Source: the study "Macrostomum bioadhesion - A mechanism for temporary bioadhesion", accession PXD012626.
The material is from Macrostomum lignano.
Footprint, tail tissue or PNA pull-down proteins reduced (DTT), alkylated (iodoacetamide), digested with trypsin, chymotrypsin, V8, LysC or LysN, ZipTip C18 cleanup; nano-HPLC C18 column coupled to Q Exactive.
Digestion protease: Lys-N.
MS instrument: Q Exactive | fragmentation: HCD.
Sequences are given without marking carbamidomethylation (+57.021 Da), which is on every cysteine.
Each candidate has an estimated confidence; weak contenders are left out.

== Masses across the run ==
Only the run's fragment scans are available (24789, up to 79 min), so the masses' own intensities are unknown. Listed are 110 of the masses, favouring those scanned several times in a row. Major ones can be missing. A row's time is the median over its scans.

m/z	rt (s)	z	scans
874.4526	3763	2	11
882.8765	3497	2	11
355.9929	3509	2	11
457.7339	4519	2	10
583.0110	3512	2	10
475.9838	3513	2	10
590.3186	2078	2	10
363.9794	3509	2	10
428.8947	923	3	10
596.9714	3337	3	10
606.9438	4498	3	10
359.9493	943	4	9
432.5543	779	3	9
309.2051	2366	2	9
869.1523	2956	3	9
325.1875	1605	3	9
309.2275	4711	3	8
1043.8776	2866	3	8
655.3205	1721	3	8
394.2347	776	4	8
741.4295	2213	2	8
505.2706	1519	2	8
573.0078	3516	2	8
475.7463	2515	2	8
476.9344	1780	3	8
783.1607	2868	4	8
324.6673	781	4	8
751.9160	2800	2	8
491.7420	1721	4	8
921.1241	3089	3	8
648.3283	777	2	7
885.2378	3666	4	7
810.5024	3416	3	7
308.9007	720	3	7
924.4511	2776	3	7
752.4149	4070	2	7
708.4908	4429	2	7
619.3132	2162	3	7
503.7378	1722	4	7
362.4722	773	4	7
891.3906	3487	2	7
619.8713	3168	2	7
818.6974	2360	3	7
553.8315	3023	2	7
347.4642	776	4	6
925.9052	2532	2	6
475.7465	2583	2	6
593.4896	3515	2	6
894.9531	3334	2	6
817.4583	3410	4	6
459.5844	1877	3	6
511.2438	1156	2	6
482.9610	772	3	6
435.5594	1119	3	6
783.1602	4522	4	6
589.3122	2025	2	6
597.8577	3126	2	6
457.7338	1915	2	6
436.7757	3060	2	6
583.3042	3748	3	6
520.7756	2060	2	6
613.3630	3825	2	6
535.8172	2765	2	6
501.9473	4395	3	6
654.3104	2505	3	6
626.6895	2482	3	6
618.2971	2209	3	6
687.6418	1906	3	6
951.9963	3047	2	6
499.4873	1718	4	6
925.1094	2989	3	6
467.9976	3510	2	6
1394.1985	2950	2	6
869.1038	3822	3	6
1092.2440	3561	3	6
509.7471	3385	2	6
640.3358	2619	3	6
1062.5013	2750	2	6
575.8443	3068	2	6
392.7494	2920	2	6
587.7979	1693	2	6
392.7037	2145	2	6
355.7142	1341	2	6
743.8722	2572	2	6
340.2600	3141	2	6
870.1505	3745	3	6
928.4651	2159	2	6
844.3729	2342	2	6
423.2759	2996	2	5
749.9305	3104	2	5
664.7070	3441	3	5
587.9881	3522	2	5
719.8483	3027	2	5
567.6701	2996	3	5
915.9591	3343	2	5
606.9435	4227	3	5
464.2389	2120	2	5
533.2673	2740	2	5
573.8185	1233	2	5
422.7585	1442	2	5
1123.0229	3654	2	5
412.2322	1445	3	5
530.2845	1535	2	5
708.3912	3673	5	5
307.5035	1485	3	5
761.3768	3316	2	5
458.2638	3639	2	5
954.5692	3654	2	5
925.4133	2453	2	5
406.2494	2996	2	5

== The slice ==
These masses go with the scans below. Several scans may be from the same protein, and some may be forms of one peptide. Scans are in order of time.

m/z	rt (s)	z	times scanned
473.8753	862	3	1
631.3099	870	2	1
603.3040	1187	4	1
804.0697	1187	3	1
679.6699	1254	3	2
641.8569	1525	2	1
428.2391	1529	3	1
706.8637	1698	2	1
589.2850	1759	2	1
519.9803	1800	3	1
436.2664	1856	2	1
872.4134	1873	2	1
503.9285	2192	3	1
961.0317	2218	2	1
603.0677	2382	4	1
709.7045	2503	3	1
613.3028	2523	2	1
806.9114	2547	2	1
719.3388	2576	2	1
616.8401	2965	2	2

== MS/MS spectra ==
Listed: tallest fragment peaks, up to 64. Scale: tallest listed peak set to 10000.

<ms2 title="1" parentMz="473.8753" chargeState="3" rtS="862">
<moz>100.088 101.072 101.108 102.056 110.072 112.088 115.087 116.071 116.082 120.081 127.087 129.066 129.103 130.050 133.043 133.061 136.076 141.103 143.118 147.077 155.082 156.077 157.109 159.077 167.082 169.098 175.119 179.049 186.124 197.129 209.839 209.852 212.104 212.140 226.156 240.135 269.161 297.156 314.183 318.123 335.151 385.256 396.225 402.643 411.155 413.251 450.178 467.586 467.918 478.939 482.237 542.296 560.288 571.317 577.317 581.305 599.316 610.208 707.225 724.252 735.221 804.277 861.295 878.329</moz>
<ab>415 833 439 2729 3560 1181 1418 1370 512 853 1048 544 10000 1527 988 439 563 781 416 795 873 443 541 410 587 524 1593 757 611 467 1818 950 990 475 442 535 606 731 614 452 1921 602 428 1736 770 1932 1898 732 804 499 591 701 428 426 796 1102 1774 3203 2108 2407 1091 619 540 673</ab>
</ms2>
Peak labels: 179.049 y1 +C, 335.151 y2 +R, 450.178 y3 +D, 610.208 y4 +C, 724.252 y5 +N, 411.155 y6(2+) +P, 878.329 y7 +G, 314.183 b3 +KAN, 413.251 b4 +V, 542.296 b5 +E, 599.316 b6 +G, 318.123 y2-NH3, 707.225 y5-NH3, 804.277 y6-NH3, 402.643 y6-NH3(2+), 861.295 y7-NH3, 297.156 b3-NH3, 396.225 b4-NH3, 581.305 b6-H2O, 101.108 a1, 385.256 a4, 571.317 a6, 102.056 E immonium, 112.088 R-NH3 immonium, 133.043 C(cam) immonium
Peptide: KANVEGPNCDRC, confident, 99%

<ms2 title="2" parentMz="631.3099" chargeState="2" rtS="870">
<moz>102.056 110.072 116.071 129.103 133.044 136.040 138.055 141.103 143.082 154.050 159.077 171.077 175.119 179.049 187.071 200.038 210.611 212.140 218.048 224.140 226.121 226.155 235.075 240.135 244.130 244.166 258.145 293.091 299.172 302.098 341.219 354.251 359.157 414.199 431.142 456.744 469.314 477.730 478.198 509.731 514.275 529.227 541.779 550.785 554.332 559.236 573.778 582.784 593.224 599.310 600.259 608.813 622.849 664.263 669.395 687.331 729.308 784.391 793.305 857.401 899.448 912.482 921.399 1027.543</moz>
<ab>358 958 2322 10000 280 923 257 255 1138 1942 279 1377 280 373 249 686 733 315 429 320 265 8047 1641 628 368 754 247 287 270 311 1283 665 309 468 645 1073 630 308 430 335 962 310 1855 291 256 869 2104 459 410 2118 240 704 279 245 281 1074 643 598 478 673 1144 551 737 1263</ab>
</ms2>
Peak labels: none made
Peptide: no peptide assigned

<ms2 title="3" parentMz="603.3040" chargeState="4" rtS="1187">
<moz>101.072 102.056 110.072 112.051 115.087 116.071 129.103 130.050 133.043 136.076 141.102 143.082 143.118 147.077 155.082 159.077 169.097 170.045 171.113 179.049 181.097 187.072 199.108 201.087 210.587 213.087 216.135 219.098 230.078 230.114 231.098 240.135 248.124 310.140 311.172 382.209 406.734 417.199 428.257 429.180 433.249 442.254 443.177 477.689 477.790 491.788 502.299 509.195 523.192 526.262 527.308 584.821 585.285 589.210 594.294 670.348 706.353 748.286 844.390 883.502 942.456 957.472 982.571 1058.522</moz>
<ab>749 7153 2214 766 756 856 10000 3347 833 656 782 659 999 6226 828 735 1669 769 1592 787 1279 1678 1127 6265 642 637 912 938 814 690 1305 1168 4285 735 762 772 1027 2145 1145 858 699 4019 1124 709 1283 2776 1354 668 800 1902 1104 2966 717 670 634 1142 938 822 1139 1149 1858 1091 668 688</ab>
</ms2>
Peak labels: 219.098 y2 +EA, 417.199 y4 +PT, 585.285 y6 +PA, 942.456 y10, 216.135 b2 +KS, 502.299 b5 +ASK, 406.734 b9(2+), 883.502 b10 +A, 442.254 b10(2+), 982.571 b11 +V, 491.788 b11(2+), 527.308 b12(2+) +A, 584.821 b13(2+) +D, 670.348 b15(2+) +NG, 201.087 y2-H2O, 199.108 b2-NH3, 433.249 b10-H2O(2+), 230.078 GGD internal, 240.135 PAA internal, 311.172 PAAA internal, 382.209 PAAAA internal, 102.056 E immonium
Peptide: KSASKPAAAAVADNGEGGDKPAPTEA, probable, 90%

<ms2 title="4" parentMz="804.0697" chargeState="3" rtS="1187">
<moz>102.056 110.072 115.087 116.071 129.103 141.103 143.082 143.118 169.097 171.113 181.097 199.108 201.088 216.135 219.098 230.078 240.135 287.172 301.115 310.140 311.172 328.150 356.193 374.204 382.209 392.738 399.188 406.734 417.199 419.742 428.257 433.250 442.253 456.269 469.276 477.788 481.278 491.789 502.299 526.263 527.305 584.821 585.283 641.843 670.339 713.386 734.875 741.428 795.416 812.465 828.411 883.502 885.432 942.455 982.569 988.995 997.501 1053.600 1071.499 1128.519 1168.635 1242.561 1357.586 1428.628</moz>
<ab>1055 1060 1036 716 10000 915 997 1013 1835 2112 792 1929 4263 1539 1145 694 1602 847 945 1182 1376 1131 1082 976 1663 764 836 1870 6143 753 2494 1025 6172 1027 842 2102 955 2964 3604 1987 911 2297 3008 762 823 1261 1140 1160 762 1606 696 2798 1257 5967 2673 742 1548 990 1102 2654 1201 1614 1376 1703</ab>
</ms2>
Same neutral mass as scan 3, at another charge and at about the same time. Recurring here: scan 3's b11, b11(2+), b12(2+), b13(2+), y2, y4, y6 and y10.
Peak labels: 219.098 y2 +EA, 417.199 y4 +PT, 585.283 y6 +PA, 713.386 y7 +K, 828.411 y8 +D, 885.432 y9 +G, 942.455 y10 +G, 1071.499 y11 +E, 1128.519 y12 +G, 1242.561 y13 +N, 1357.586 y14 +D, 1428.628 y15 +A, 216.135 b2 +KS, 287.172 b3 +A, 374.204 b4 +S, 502.299 b5 +K, 741.428 b8 +PAA, 812.465 b9 +A, 406.734 b9(2+), 883.502 b10 +A, 442.253 b10(2+), 982.569 b11 +V, 491.789 b11(2+), 1053.600 b12 +A, 527.305 b12(2+), 1168.635 b13 +D, 584.821 b13(2+), 641.843 b14(2+) +N, 734.875 b16(2+) +GE, 997.501 b22(2+), 201.088 y2-H2O, 399.188 y4-H2O, 199.108 b2-NH3, 356.193 b4-H2O, 433.250 b10-H2O(2+), 988.995 b22-NH3(2+), 115.087 AA-CO internal, 141.103 PA-CO internal, 143.082 AA internal, 143.118 AV-CO internal, 169.097 PA internal, 171.113 AV internal, 230.078 DN internal, 240.135 PAA internal, 301.115 ADN internal, 310.140 PTE-H2O internal, 311.172 PAAA internal, 328.150 PTE internal, 382.209 PAAAA internal, 481.278 PAAAAV internal, 102.056 E immonium
Peptide: KSASKPAAAAVADNGEGGDKPAPTEA, confident, 99%

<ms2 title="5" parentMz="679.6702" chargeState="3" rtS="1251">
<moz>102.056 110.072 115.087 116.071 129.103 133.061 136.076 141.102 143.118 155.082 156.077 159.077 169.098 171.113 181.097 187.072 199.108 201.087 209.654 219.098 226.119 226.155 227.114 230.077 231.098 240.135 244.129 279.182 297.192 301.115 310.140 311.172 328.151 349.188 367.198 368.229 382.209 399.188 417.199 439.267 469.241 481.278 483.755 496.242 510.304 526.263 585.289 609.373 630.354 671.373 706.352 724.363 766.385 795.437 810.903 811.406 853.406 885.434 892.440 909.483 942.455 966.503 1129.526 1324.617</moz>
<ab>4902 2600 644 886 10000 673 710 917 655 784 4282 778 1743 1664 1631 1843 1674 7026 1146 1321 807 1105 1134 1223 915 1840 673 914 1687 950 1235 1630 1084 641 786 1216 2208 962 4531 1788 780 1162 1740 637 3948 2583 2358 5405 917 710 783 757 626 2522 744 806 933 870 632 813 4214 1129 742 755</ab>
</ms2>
Relative to scan 3, this peptide measures about 373.20 Da lighter. The peaks in common include scan 3's y2, y4, y6 and y10. Shifted by that mass, divided by the ion's charge: that scan's b10 to 510.304 (b6 here), b11 to 609.373 (b7 here), b15(2+) to 483.755 (b11(2+) here).
Peak labels: 219.098 y2 +EA, 417.199 y4 +PT, 585.289 y6 +PA, 885.434 y9 +GDK, 942.455 y10 +G, 226.155 b2 +KP, 297.192 b3 +A, 368.229 b4 +A, 439.267 b5 +A, 510.304 b6 +A, 609.373 b7 +V, 795.437 b9 +AD, 909.483 b10 +N, 966.503 b11 +G, 483.755 b11(2+), 1324.617 b15, 810.903 b18(2+) +KPA, 201.087 y2-H2O, 399.188 y4-H2O, 279.182 b3-H2O, 766.385 b17-H2O(2+), 141.102 PA-CO internal, 143.118 AV-CO internal, 159.077 AD-CO internal, 169.098 PA internal, 171.113 AV internal, 181.097 PT-H2O internal, 187.072 AD internal, 199.108 PT internal, 230.077 DN internal, 231.098 TE internal, 240.135 PAA internal, 244.129 DK internal, 301.115 ADN internal, 310.140 PTE-H2O internal, 311.172 PAAA internal, 328.151 PTE internal, 367.198 PAPT internal, 382.209 PAAAA internal, 481.278 PAAAAV internal, 496.242 PAPTE internal, 102.056 E immonium, 811.406 b18(2+) 13C
Peptide: KPAAAAVADNGEGGDKPAPTEA, confident, 99%

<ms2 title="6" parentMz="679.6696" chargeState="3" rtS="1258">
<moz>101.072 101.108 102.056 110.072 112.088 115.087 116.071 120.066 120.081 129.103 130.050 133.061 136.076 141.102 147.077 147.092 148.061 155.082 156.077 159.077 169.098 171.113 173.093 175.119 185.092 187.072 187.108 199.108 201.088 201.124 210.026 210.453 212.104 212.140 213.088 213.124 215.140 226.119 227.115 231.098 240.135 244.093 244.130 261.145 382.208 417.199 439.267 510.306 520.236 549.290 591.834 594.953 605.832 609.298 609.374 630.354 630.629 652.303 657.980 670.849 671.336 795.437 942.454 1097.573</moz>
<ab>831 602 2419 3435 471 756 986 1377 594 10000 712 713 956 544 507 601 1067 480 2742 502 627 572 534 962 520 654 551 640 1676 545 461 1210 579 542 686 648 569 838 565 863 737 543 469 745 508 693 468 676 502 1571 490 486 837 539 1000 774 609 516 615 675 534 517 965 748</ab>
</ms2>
Same precursor as scan 5 and at about the same time. Recurring here: that scan's b5, b6, b7, b9, y4 and y10.
Peak labels: 417.199 y4, 942.454 y10, 439.267 b5, 510.306 b6 +A, 609.374 b7 +V, 795.437 b9 +AD, 201.088 y2-H2O, 101.108 a1, 102.056 E immonium
Peptide: KPAAAAVADNGEGGDKPAPTEA, probable, 90%

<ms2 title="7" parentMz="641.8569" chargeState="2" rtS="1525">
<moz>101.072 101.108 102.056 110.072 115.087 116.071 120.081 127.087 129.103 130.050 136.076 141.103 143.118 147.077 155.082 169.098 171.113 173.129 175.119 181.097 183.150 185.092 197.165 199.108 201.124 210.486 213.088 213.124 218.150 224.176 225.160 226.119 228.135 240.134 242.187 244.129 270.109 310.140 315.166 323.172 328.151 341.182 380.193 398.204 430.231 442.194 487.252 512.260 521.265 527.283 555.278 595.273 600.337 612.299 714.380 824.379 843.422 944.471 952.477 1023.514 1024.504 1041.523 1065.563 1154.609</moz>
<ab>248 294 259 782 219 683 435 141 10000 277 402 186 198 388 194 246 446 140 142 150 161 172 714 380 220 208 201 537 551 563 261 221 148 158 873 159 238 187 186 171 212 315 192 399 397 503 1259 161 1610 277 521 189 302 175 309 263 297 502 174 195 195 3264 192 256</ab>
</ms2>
Peak labels: 218.150 y2 +KA, 430.231 y4 +PD, 487.252 y5 +G, 600.337 y6 +I, 714.380 y7 +N, 843.422 y8 +E, 944.471 y9 +T, 1041.523 y10 +P, 521.265 y10(2+), 1154.609 y11 +L, 242.187 b2 +KL, 1065.563 b10, 201.124 y2-NH3, 315.166 y3-H2O, 1023.514 y10-H2O, 1024.504 y10-NH3, 512.260 y10-H2O(2+), 224.176 b2-H2O, 225.160 b2-NH3, 101.108 a1, 270.109 GPD internal, 310.140 PTE-H2O internal, 328.151 PTE internal, 341.182 PDK internal, 398.204 GPDK internal, 442.194 PTEN internal, 555.278 PTENI internal, 612.299 PTENIG internal, 102.056 E immonium
Peptide: KLPTENIGPDKA, confident, 99%

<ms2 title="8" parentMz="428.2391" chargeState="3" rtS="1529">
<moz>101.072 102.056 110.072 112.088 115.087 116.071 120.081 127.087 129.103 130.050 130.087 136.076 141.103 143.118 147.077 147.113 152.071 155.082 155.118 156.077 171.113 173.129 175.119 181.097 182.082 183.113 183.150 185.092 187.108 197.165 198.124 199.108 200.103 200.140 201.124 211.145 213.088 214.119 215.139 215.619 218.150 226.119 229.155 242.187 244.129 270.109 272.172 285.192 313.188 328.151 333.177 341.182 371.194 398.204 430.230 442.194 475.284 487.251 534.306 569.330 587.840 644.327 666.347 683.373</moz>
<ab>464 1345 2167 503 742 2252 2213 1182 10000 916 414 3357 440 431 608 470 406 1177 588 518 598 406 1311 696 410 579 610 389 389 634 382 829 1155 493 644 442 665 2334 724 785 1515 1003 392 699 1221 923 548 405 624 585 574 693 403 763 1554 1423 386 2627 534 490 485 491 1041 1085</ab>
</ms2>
The same neutral mass as scan 7, at another charge and at about the same time. The peaks in common include that scan's b2, y2, y4 and y5.
Peak labels: 218.150 y2 +KA, 333.177 y3 +D, 430.230 y4 +P, 215.619 y4(2+), 487.251 y5 +G, 244.129 y5(2+), 242.187 b2 +KL, 569.330 b5 +PTE, 683.373 b6 +N, 200.140 y2-H2O, 201.124 y2-NH3, 666.347 b6-NH3, 102.056 E immonium
Peptide: KLPTENIGPDKA, confident, 99%

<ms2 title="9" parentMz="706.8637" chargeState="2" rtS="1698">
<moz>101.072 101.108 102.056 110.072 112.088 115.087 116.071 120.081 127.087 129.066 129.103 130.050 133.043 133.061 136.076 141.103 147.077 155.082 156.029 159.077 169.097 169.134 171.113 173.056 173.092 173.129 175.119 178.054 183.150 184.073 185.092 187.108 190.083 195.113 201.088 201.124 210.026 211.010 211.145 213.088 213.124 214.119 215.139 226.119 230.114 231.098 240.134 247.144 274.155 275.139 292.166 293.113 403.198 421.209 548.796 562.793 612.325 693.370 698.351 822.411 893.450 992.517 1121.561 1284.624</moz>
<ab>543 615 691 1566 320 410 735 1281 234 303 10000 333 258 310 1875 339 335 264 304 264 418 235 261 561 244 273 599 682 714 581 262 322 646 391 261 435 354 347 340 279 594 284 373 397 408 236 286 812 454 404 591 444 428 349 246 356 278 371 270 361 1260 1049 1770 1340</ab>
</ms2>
Peak labels: 190.083 y2 +NG, 693.370 y6, 822.411 y7 +E, 893.450 y8 +A, 992.517 y9 +V, 1121.561 y10 +E, 1284.624 y11 +Y, 292.166 b2 +KY, 421.209 b3 +E, 562.793 b9(2+), 612.325 b10(2+) +V, 173.056 y2-NH3, 274.155 b2-H2O, 275.139 b2-NH3, 403.198 b3-H2O, 101.108 a1, 698.351 parent-NH3(2+), 102.056 E immonium, 112.088 R-NH3 immonium, 120.081 F immonium, 136.076 Y immonium
Peptide: KYEVAERTFVNG, confident, 99%

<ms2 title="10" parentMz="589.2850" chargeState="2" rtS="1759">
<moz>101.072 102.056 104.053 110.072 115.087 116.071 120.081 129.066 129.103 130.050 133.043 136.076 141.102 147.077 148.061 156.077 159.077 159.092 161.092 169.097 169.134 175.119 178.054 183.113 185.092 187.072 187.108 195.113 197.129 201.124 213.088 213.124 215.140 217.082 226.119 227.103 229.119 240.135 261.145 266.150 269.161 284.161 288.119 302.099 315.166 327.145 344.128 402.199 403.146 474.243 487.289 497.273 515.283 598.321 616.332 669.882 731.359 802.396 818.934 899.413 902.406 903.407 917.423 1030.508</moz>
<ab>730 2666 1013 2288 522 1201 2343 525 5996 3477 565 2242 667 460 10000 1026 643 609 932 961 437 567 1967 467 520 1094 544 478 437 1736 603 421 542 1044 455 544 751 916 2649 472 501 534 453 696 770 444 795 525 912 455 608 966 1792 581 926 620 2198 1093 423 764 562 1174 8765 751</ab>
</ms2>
Peak labels: 148.061 y1 +E, 261.145 y2 +L, 315.166 b3 +KGE, 402.199 b4 +S, 515.283 b5 +I, 616.332 b6 +T, 731.359 b7 +D, 802.396 b8 +A, 917.423 b9 +D, 1030.508 b10 +L, 130.050 y1-H2O, 169.097 b2-NH3, 497.273 b5-H2O, 598.321 b6-H2O, 899.413 b9-H2O, 487.289 a5, 159.077 GE-CO internal, 183.113 SI-H2O internal, 187.072 GE internal, 197.129 IT-H2O internal, 201.124 SI internal, 215.140 IT internal, 217.082 ES internal, 229.119 DL internal, 288.119 TDA internal, 302.099 DAD internal, 403.146 TDAD internal, 102.056 E immonium
Peptide: KGESITDADLE, confident, 99%

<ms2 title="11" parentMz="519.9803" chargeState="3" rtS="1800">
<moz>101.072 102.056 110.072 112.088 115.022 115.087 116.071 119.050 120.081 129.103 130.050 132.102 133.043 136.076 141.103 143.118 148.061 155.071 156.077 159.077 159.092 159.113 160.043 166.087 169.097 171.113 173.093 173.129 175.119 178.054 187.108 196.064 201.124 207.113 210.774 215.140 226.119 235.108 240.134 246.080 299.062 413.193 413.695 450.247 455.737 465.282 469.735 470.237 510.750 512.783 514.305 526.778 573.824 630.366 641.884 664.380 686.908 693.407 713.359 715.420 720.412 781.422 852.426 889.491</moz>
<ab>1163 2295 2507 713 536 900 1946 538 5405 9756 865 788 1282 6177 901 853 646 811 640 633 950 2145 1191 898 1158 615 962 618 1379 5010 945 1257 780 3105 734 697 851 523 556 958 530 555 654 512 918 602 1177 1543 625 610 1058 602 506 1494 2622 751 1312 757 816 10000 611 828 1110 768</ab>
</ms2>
Peak labels: 166.087 y1 +F, 450.247 y3 +QR, 664.380 y5 +TI, 889.491 y7 +PQ, 573.824 y9(2+) +RT, 630.366 y10(2+) +L, 686.908 y11(2+) +I, 715.420 y12(2+) +G, 169.097 b2-NH3, 141.103 b3-H2O(2+), 514.305 parent-NH3(3+), 101.072 Q immonium, 112.088 R-NH3 immonium, 120.081 F immonium
Peptide: KGILRTPQTIQRF, confident, 99%

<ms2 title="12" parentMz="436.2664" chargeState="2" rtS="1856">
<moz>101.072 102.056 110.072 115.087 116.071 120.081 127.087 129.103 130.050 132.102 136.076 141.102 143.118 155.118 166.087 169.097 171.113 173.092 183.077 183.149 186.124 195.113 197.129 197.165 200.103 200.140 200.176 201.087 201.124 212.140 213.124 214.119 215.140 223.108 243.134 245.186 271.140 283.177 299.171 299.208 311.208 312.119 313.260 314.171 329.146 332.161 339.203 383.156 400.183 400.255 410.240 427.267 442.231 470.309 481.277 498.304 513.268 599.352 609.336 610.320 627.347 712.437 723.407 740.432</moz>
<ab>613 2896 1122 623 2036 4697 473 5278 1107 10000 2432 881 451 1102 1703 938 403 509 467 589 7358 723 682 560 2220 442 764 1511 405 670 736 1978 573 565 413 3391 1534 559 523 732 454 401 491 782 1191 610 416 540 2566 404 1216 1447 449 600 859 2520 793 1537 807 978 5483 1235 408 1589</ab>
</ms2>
Peak labels: 132.102 y1 +L, 245.186 y2 +L, 299.208 b3 +KVA, 427.267 b4 +Q, 498.304 b5 +A, 627.347 b6 +E, 740.432 b7 +L, 410.240 b4-NH3, 481.277 b5-NH3, 609.336 b6-H2O, 610.320 b6-NH3, 723.407 b7-NH3, 200.176 a2, 470.309 a5, 599.352 a6, 712.437 a7, 271.140 AQA internal, 299.171 VAQ internal, 314.171 AEL internal, 329.146 QAE internal, 400.183 AQAE internal, 442.231 QAEL internal, 101.072 Q immonium, 102.056 E immonium
Peptide: KVAQAELL, probable, 95%

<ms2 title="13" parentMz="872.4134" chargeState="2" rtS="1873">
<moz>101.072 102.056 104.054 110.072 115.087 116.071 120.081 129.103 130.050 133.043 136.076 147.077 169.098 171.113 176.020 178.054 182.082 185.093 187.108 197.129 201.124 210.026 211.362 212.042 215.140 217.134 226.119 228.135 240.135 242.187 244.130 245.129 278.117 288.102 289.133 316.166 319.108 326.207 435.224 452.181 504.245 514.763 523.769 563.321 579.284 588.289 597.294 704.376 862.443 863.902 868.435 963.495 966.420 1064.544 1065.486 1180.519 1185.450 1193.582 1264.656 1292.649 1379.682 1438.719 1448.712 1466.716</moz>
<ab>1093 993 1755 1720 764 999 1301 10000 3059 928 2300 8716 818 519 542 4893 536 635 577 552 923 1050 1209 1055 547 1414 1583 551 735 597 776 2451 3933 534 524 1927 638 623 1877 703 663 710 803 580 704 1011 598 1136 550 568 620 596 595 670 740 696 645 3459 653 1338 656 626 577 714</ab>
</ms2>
Peak labels: 147.077 y1 +Q, 278.117 y2 +M, 452.181 y4 +SS, 704.376 b6, 862.443 b8 +GT, 963.495 b9 +T, 1064.544 b10 +T, 1193.582 b11 +E, 597.294 b11(2+), 1292.649 b12 +V, 1379.682 b13 +S, 1466.716 b14 +S, 130.050 y1-NH3, 523.769 b10-H2O(2+), 588.289 b11-H2O(2+), 1448.712 b14-H2O, 1264.656 a12, 1438.719 a14, 863.902 parent-NH3(2+), 101.072 Q immonium, 102.056 E immonium, 104.054 M immonium, 136.076 Y immonium
Peptide: YAERIAGTTTEVSSMQ, confident, 99%

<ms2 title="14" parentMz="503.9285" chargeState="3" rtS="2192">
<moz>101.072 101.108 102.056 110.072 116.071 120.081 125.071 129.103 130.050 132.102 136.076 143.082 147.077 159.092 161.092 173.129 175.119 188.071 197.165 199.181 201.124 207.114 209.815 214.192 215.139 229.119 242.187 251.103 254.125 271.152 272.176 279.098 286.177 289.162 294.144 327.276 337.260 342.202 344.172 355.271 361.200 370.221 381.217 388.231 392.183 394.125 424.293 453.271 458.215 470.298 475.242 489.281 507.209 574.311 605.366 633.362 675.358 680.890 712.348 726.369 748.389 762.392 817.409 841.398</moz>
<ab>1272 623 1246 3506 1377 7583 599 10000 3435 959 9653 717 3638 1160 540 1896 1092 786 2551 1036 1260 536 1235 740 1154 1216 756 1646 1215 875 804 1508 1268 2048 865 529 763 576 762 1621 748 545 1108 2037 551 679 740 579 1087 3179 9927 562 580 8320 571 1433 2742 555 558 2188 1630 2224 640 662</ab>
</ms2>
Peak labels: 361.200 y2 +RW, 475.242 y3 +N, 574.311 y4 +V, 675.358 y5 +T, 762.392 y6 +S, 242.187 b2 +KI, 355.271 b3 +I, 470.298 b4 +D, 633.362 b5 +Y, 748.389 b6 +N[+0.9840], 344.172 y2-NH3, 458.215 y3-NH3, 337.260 b3-H2O, 453.271 b4-NH3, 817.409 b7-H2O, 101.108 a1, 214.192 a2, 327.276 a3, 605.366 a5, 173.129 TV-CO internal, 201.124 TV internal, 229.119 ID internal, 251.103 DY-CO internal, 271.152 NR internal, 279.098 DY internal, 342.202 IID internal, 370.221 VNR internal, 392.183 IDY internal, 394.125 DYN[+0.9840] internal, 507.209 IDYN[+0.9840] internal, 136.076 Y immonium, 159.092 W immonium
Peptide: KIIDYN[+0.9840]STVNRW, confident, 99%

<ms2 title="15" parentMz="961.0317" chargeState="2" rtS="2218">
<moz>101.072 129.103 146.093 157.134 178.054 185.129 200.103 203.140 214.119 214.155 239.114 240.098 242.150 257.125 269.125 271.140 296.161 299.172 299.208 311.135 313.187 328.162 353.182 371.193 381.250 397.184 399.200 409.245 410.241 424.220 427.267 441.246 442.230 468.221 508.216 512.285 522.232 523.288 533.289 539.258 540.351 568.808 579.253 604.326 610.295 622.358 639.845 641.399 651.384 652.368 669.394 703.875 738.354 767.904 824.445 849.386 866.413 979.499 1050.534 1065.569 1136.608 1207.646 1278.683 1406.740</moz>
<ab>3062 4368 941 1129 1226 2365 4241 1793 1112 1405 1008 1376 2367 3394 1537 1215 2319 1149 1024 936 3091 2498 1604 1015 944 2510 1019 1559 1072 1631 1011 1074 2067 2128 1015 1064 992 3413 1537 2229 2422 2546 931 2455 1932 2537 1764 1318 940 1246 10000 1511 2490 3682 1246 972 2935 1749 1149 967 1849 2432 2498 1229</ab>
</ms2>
Peak labels: 203.140 y2 +LA, 299.208 b3 +KVA, 427.267 b4 +Q, 540.351 b5 +L, 669.394 b6 +E, 1065.569 b10, 533.289 b10(2+), 1136.608 b11 +A, 568.808 b11(2+), 1207.646 b12 +A, 604.326 b12(2+), 1278.683 b13 +A, 639.845 b13(2+), 1406.740 b14 +Q, 703.875 b14(2+), 767.904 b15(2+) +Q, 824.445 b16(2+) +I, 185.129 y2-H2O, 410.241 b4-NH3, 651.384 b6-H2O, 652.368 b6-NH3, 641.399 a6, 214.119 AAA internal, 269.125 PGN internal, 271.140 QAA internal, 299.172 VAQ internal, 313.187 AQL internal, 328.162 AQQ internal, 353.182 QLE-H2O internal, 371.193 QLE internal, 397.184 PGNQ internal, 399.200 AAQQ internal, 441.246 AQQI internal, 442.230 AQLE internal, 468.221 PGNQA internal, 539.258 PGNQAA internal, 101.072 Q immonium
Peptide: KVAQLEPGNQAAAQQIALA, confident, 99%

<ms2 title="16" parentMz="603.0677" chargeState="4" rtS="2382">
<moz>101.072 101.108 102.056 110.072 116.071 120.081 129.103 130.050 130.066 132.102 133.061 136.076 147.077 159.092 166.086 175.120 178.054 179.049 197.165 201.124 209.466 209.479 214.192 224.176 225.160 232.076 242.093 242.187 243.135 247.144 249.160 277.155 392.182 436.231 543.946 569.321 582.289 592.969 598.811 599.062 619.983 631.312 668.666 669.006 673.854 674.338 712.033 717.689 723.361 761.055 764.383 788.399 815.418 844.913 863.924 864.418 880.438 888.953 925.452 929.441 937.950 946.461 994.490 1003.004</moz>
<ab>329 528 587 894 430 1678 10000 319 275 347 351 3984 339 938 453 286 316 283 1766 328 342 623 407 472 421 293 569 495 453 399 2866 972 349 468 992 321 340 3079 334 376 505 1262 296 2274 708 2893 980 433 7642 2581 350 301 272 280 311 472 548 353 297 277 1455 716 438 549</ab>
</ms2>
Peak labels: 166.086 y1 +F, 436.231 y3 +NR, 569.321 y8(2+), 888.953 y14(2+), 592.969 y14(3+), 946.461 y15(2+) +D, 631.312 y15(3+), 1003.004 y16(2+) +I, 669.006 y16(3+), 723.361 y17(3+) +Y, 761.055 y18(3+) +I, 242.187 b2 +KI, 788.399 b13(2+), 673.854 y10-NH3(2+), 844.913 y13-NH3(2+), 880.438 y14-NH3(2+), 937.950 y15-NH3(2+), 994.490 y16-NH3(2+), 224.176 b2-H2O, 225.160 b2-NH3, 101.108 a1, 214.192 a2, 598.811 parent-NH3(4+), 249.160 IY-CO internal, 277.155 IY internal, 392.182 YID internal, 102.056 E immonium, 120.081 F immonium, 136.076 Y immonium, 599.062 parent-NH3(4+) 13C
Peptide: KIYIDANNNPERFLRENRF, confident, 99%

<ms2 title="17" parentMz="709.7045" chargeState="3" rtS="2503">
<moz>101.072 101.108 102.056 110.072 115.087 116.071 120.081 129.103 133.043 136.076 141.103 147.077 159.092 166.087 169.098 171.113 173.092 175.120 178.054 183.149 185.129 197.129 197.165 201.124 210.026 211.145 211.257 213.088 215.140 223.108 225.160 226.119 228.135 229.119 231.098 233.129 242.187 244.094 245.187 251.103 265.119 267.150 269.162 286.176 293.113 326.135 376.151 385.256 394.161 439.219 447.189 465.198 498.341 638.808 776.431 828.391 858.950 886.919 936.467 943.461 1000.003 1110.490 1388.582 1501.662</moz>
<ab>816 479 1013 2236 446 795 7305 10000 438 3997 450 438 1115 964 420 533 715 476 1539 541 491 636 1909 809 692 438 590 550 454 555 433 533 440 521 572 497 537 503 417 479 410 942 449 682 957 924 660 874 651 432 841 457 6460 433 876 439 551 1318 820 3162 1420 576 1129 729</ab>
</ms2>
Peak labels: 498.341 y4, 776.431 y6 +YD, 886.919 y14(2+), 943.461 y15(2+) +I, 1000.003 y16(2+) +I, 242.187 b2 +KI, 225.160 b2-NH3, 101.108 a1, 376.151 YDP internal, 102.056 E immonium, 136.076 Y immonium
Peptide: KIINMRYESTDYDPLRL, probable, 90%

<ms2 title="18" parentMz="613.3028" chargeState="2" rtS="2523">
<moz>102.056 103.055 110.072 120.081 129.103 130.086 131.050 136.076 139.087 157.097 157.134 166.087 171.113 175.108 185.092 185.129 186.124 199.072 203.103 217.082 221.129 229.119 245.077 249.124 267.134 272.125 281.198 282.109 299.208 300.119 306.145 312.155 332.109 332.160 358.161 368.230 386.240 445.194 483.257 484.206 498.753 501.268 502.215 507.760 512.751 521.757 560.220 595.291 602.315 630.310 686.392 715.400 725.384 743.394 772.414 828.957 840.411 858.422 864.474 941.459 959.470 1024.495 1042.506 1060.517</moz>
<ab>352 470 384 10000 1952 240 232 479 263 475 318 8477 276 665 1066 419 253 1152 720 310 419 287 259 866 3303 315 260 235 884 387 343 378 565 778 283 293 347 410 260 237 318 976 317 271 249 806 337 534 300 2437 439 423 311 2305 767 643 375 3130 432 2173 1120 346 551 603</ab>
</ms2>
Peak labels: 166.087 y1 +F, 267.134 y2 +T, 386.240 b3 +KKE, 630.310 b5 +ED, 959.470 b8 +SEL, 1060.517 b9 +T, 249.124 y2-H2O, 368.230 b3-H2O, 941.459 b8-H2O, 1042.506 b9-H2O, 521.757 b9-H2O(2+), 602.315 a5, 199.072 SE-H2O internal, 217.082 SE internal, 245.077 ED internal, 332.109 EDS internal, 445.194 DSEL internal, 502.215 KEED internal, 102.056 E immonium, 120.081 F immonium
Peptide: KKEEDSELTF, probable, 90%

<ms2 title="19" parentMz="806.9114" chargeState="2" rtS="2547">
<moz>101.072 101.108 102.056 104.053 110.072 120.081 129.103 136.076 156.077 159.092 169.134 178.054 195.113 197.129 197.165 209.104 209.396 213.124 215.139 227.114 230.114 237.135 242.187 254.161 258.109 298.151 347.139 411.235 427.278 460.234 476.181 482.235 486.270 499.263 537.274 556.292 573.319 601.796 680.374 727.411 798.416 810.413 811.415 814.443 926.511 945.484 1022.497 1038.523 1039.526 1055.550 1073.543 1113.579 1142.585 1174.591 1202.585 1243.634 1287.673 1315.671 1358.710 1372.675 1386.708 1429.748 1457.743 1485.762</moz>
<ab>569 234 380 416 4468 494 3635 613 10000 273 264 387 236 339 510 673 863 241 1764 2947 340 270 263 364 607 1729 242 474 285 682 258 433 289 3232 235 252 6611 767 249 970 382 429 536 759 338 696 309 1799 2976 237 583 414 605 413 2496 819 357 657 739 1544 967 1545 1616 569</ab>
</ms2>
Peak labels: 156.077 y1 +H, 227.114 y2 +A, 298.151 y3 +A, 411.235 y4 +I, 486.270 b4, 727.411 b6 +QI, 814.443 b7 +S, 945.484 b8 +M, 1073.543 b9 +Q, 537.274 b9(2+), 1202.585 b10 +E, 601.796 b10(2+), 1315.671 b11 +I, 1386.708 b12 +A, 1457.743 b13 +A, 209.104 y2-H2O, 102.056 a1, 1174.591 a10, 1287.673 a11, 1358.710 a12, 1429.748 a13, 230.114 QE-CO internal, 258.109 QE internal, 347.139 SMQ internal, 476.181 SMQE internal, 101.072 Q immonium, 104.053 M immonium, 110.072 H immonium
Peptide: [+42.0106]-SSLRQISMQEIAAH, confident, 99%
Probable co-eluting peptide: KIETSEFVRYLQT [z=2] - 242.187 b2, 680.374 y5, 926.511 y7, 1055.550 y8, 1142.585 y9, 1243.634 y10, 1372.675 y11, 1485.762 y12

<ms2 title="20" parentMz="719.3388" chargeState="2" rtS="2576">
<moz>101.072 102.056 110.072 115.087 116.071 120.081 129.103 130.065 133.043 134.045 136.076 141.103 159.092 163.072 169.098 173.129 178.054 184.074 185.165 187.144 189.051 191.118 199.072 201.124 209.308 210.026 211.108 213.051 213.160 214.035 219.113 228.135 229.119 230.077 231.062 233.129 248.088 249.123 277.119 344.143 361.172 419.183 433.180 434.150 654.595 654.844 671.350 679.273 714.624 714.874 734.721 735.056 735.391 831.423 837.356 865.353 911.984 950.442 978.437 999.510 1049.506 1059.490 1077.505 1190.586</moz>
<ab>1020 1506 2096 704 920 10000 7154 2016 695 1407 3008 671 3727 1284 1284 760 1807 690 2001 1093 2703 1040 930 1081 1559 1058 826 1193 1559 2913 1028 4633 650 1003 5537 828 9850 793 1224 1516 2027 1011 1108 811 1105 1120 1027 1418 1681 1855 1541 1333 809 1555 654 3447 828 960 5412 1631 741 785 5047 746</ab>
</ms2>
Peak labels: 134.045 y1 +D, 248.088 y2 +N, 361.172 y3 +I, 679.273 b6, 865.353 b7 +W, 433.180 b7(2+), 978.437 b8 +L, 1077.505 b9 +V, 1190.586 b10 +I, 230.077 y2-H2O, 231.062 y2-NH3, 344.143 y3-NH3, 1059.490 b9-H2O, 837.356 a7, 950.442 a8, 1049.506 a9, 434.150 SCW internal, 102.056 E immonium, 133.043 C(cam) immonium, 159.092 W immonium
Peptide: KSSESCWLVIND, confident, 99%

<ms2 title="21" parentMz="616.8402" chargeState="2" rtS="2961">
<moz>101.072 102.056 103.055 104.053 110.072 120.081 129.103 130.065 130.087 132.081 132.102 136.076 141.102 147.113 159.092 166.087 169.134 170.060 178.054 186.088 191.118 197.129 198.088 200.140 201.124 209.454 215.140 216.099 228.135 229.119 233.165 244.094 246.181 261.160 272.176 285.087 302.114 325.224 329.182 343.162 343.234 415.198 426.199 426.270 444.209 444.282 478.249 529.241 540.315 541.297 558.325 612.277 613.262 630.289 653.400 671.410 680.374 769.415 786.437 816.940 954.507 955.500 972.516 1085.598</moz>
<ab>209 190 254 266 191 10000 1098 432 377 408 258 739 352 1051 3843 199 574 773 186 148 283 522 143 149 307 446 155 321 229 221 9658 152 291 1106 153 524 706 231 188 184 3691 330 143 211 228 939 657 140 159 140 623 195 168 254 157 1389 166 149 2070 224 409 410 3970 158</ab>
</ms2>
Peak labels: 147.113 y1 +K, 246.181 y2 +V, 343.234 y3 +P, 444.282 y4 +T, 558.325 y5 +N, 671.410 y6 +L, 786.437 y7 +D, 972.516 y8 +W, 1085.598 y9 +I, 261.160 b2 +FI, 129.103 y1-H2O, 130.087 y1-NH3, 325.224 y3-H2O, 426.270 y4-H2O, 540.315 y5-H2O, 541.297 y5-NH3, 653.400 y6-H2O, 769.415 y7-NH3, 954.507 y8-H2O, 478.249 y8-NH3(2+), 233.165 a2, 169.134 PV-CO internal, 197.129 PV internal, 198.088 NT-H2O internal, 200.140 LN-CO internal, 201.124 DL-CO internal, 216.099 NT internal, 228.135 LN internal, 229.119 DL internal, 302.114 WD internal, 329.182 LNT internal, 343.162 DLN internal, 415.198 IWD internal, 444.209 DLNT internal, 529.241 WDLN internal, 120.081 F immonium, 159.092 W immonium
Peptide: FIWDLNTPVK, confident, 99%

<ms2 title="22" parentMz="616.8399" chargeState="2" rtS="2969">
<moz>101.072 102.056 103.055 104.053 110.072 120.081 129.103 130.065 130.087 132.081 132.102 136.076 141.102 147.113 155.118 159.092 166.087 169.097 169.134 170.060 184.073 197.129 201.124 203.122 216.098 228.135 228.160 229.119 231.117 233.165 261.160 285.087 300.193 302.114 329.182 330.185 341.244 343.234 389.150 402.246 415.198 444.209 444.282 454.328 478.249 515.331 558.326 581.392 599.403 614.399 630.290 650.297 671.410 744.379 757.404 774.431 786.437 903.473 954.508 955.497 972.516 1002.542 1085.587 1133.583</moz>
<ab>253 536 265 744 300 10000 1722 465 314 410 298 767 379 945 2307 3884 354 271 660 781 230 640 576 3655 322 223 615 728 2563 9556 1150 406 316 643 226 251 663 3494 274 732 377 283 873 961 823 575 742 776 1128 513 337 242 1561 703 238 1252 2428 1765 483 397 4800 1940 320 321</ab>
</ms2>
Same precursor as scan 21 and at about the same time. Recurring here: that scan's b2, y1, y3, y4, y5, y6, y7 and y8.
Peak labels: 147.113 y1 +K, 343.234 y3 +PV, 444.282 y4 +T, 558.326 y5 +N, 671.410 y6 +L, 786.437 y7 +D, 972.516 y8 +W, 261.160 b2 +FI, 129.103 y1-H2O, 130.087 y1-NH3, 954.508 y8-H2O, 955.497 y8-NH3, 478.249 y8-NH3(2+), 233.165 a2, 169.134 PV-CO internal, 197.129 PV internal, 201.124 DL-CO internal, 216.098 NT internal, 228.135 LN internal, 229.119 DL internal, 302.114 WD internal, 329.182 LNT internal, 415.198 IWD internal, 444.209 DLNT internal, 120.081 F immonium, 159.092 W immonium
Peptide: FIWDLNTPVK, confident, 99%

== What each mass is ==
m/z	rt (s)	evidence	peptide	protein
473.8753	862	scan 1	KANVEGPNCDRC	Receptor protein-tyrosine kinase (A0A267FXJ2)
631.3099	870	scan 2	unassigned	-
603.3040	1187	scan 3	KSASKPAAAAVADNGEGGDKPAPTEA	peptidylprolyl isomerase (A0A267GFL2)
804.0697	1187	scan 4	KSASKPAAAAVADNGEGGDKPAPTEA	peptidylprolyl isomerase (A0A267GFL2)
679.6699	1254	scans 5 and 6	KPAAAAVADNGEGGDKPAPTEA	peptidylprolyl isomerase (A0A267GFL2)
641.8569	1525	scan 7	KLPTENIGPDKA	Receptor protein-tyrosine kinase (A0A267FXJ2)
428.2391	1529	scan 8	KLPTENIGPDKA	Receptor protein-tyrosine kinase (A0A267FXJ2)
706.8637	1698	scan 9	KYEVAERTFVNG	a variant or close relative of Receptor protein-tyrosine kinase (A0A267FXJ2)
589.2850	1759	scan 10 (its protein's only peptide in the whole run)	KGESITDADLE	Uncharacterized protein (A0A267GHA7) (rests on one peptide)
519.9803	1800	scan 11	KGILRTPQTIQRF	Clathrin heavy chain (A0A267GYG9)
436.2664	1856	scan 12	KVAQAELL	peptidylprolyl isomerase (A0A267GFL2)
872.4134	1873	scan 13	YAERIAGTTTEVSSMQ	Receptor protein-tyrosine kinase (A0A267FXJ2)
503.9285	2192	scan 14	KIIDYN[+0.9840]STVNRW	Receptor protein-tyrosine kinase (A0A267FXJ2)
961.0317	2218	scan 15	KVAQLEPGNQAAAQQIALA	peptidylprolyl isomerase (A0A267GFL2)
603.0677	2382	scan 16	KIYIDANNNPERFLRENRF	Clathrin heavy chain (A0A267GYG9)
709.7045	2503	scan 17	KIINMRYESTDYDPLRL	Receptor protein-tyrosine kinase (A0A267FXJ2)
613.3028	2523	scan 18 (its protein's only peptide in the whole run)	KKEEDSELTF	Uncharacterized protein (A0A267EL09) (rests on one peptide)
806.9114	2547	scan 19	[+42.0106]-SSLRQISMQEIAAH	Cytochrome b5 (A0A267FNU7)
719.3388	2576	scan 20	KSSESCWLVIND	Cytochrome b5 (A0A267FNU7)
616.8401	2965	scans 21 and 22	FIWDLNTPVK	Receptor protein-tyrosine kinase (A0A267FXJ2)

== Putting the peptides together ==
- Scans 1, 7, 8, 9, 13, 14, 17, 21 and 22: 7 peptides of Receptor protein-tyrosine kinase (BOX15_Mlig024543g2, A0A267FXJ2) or of its close relatives.
- Scans 3, 4, 5, 6, 12 and 15: 4 peptides of peptidylprolyl isomerase (BOX15_Mlig019217g1, A0A267GFL2). These scans cover residues 276-283, 391-409 and 440-465 of its 465 residues.
- Scans 11 and 16: 2 peptides of Clathrin heavy chain (BOX15_Mlig013708g1, A0A267GYG9). These scans cover residues 389-401 and 881-899 of its 1684 residues.
- Scans 19 and 20: 2 peptides of Cytochrome b5 (BOX15_Mlig002619g2, A0A267FNU7). These scans cover residues 2-27 of its 124 residues.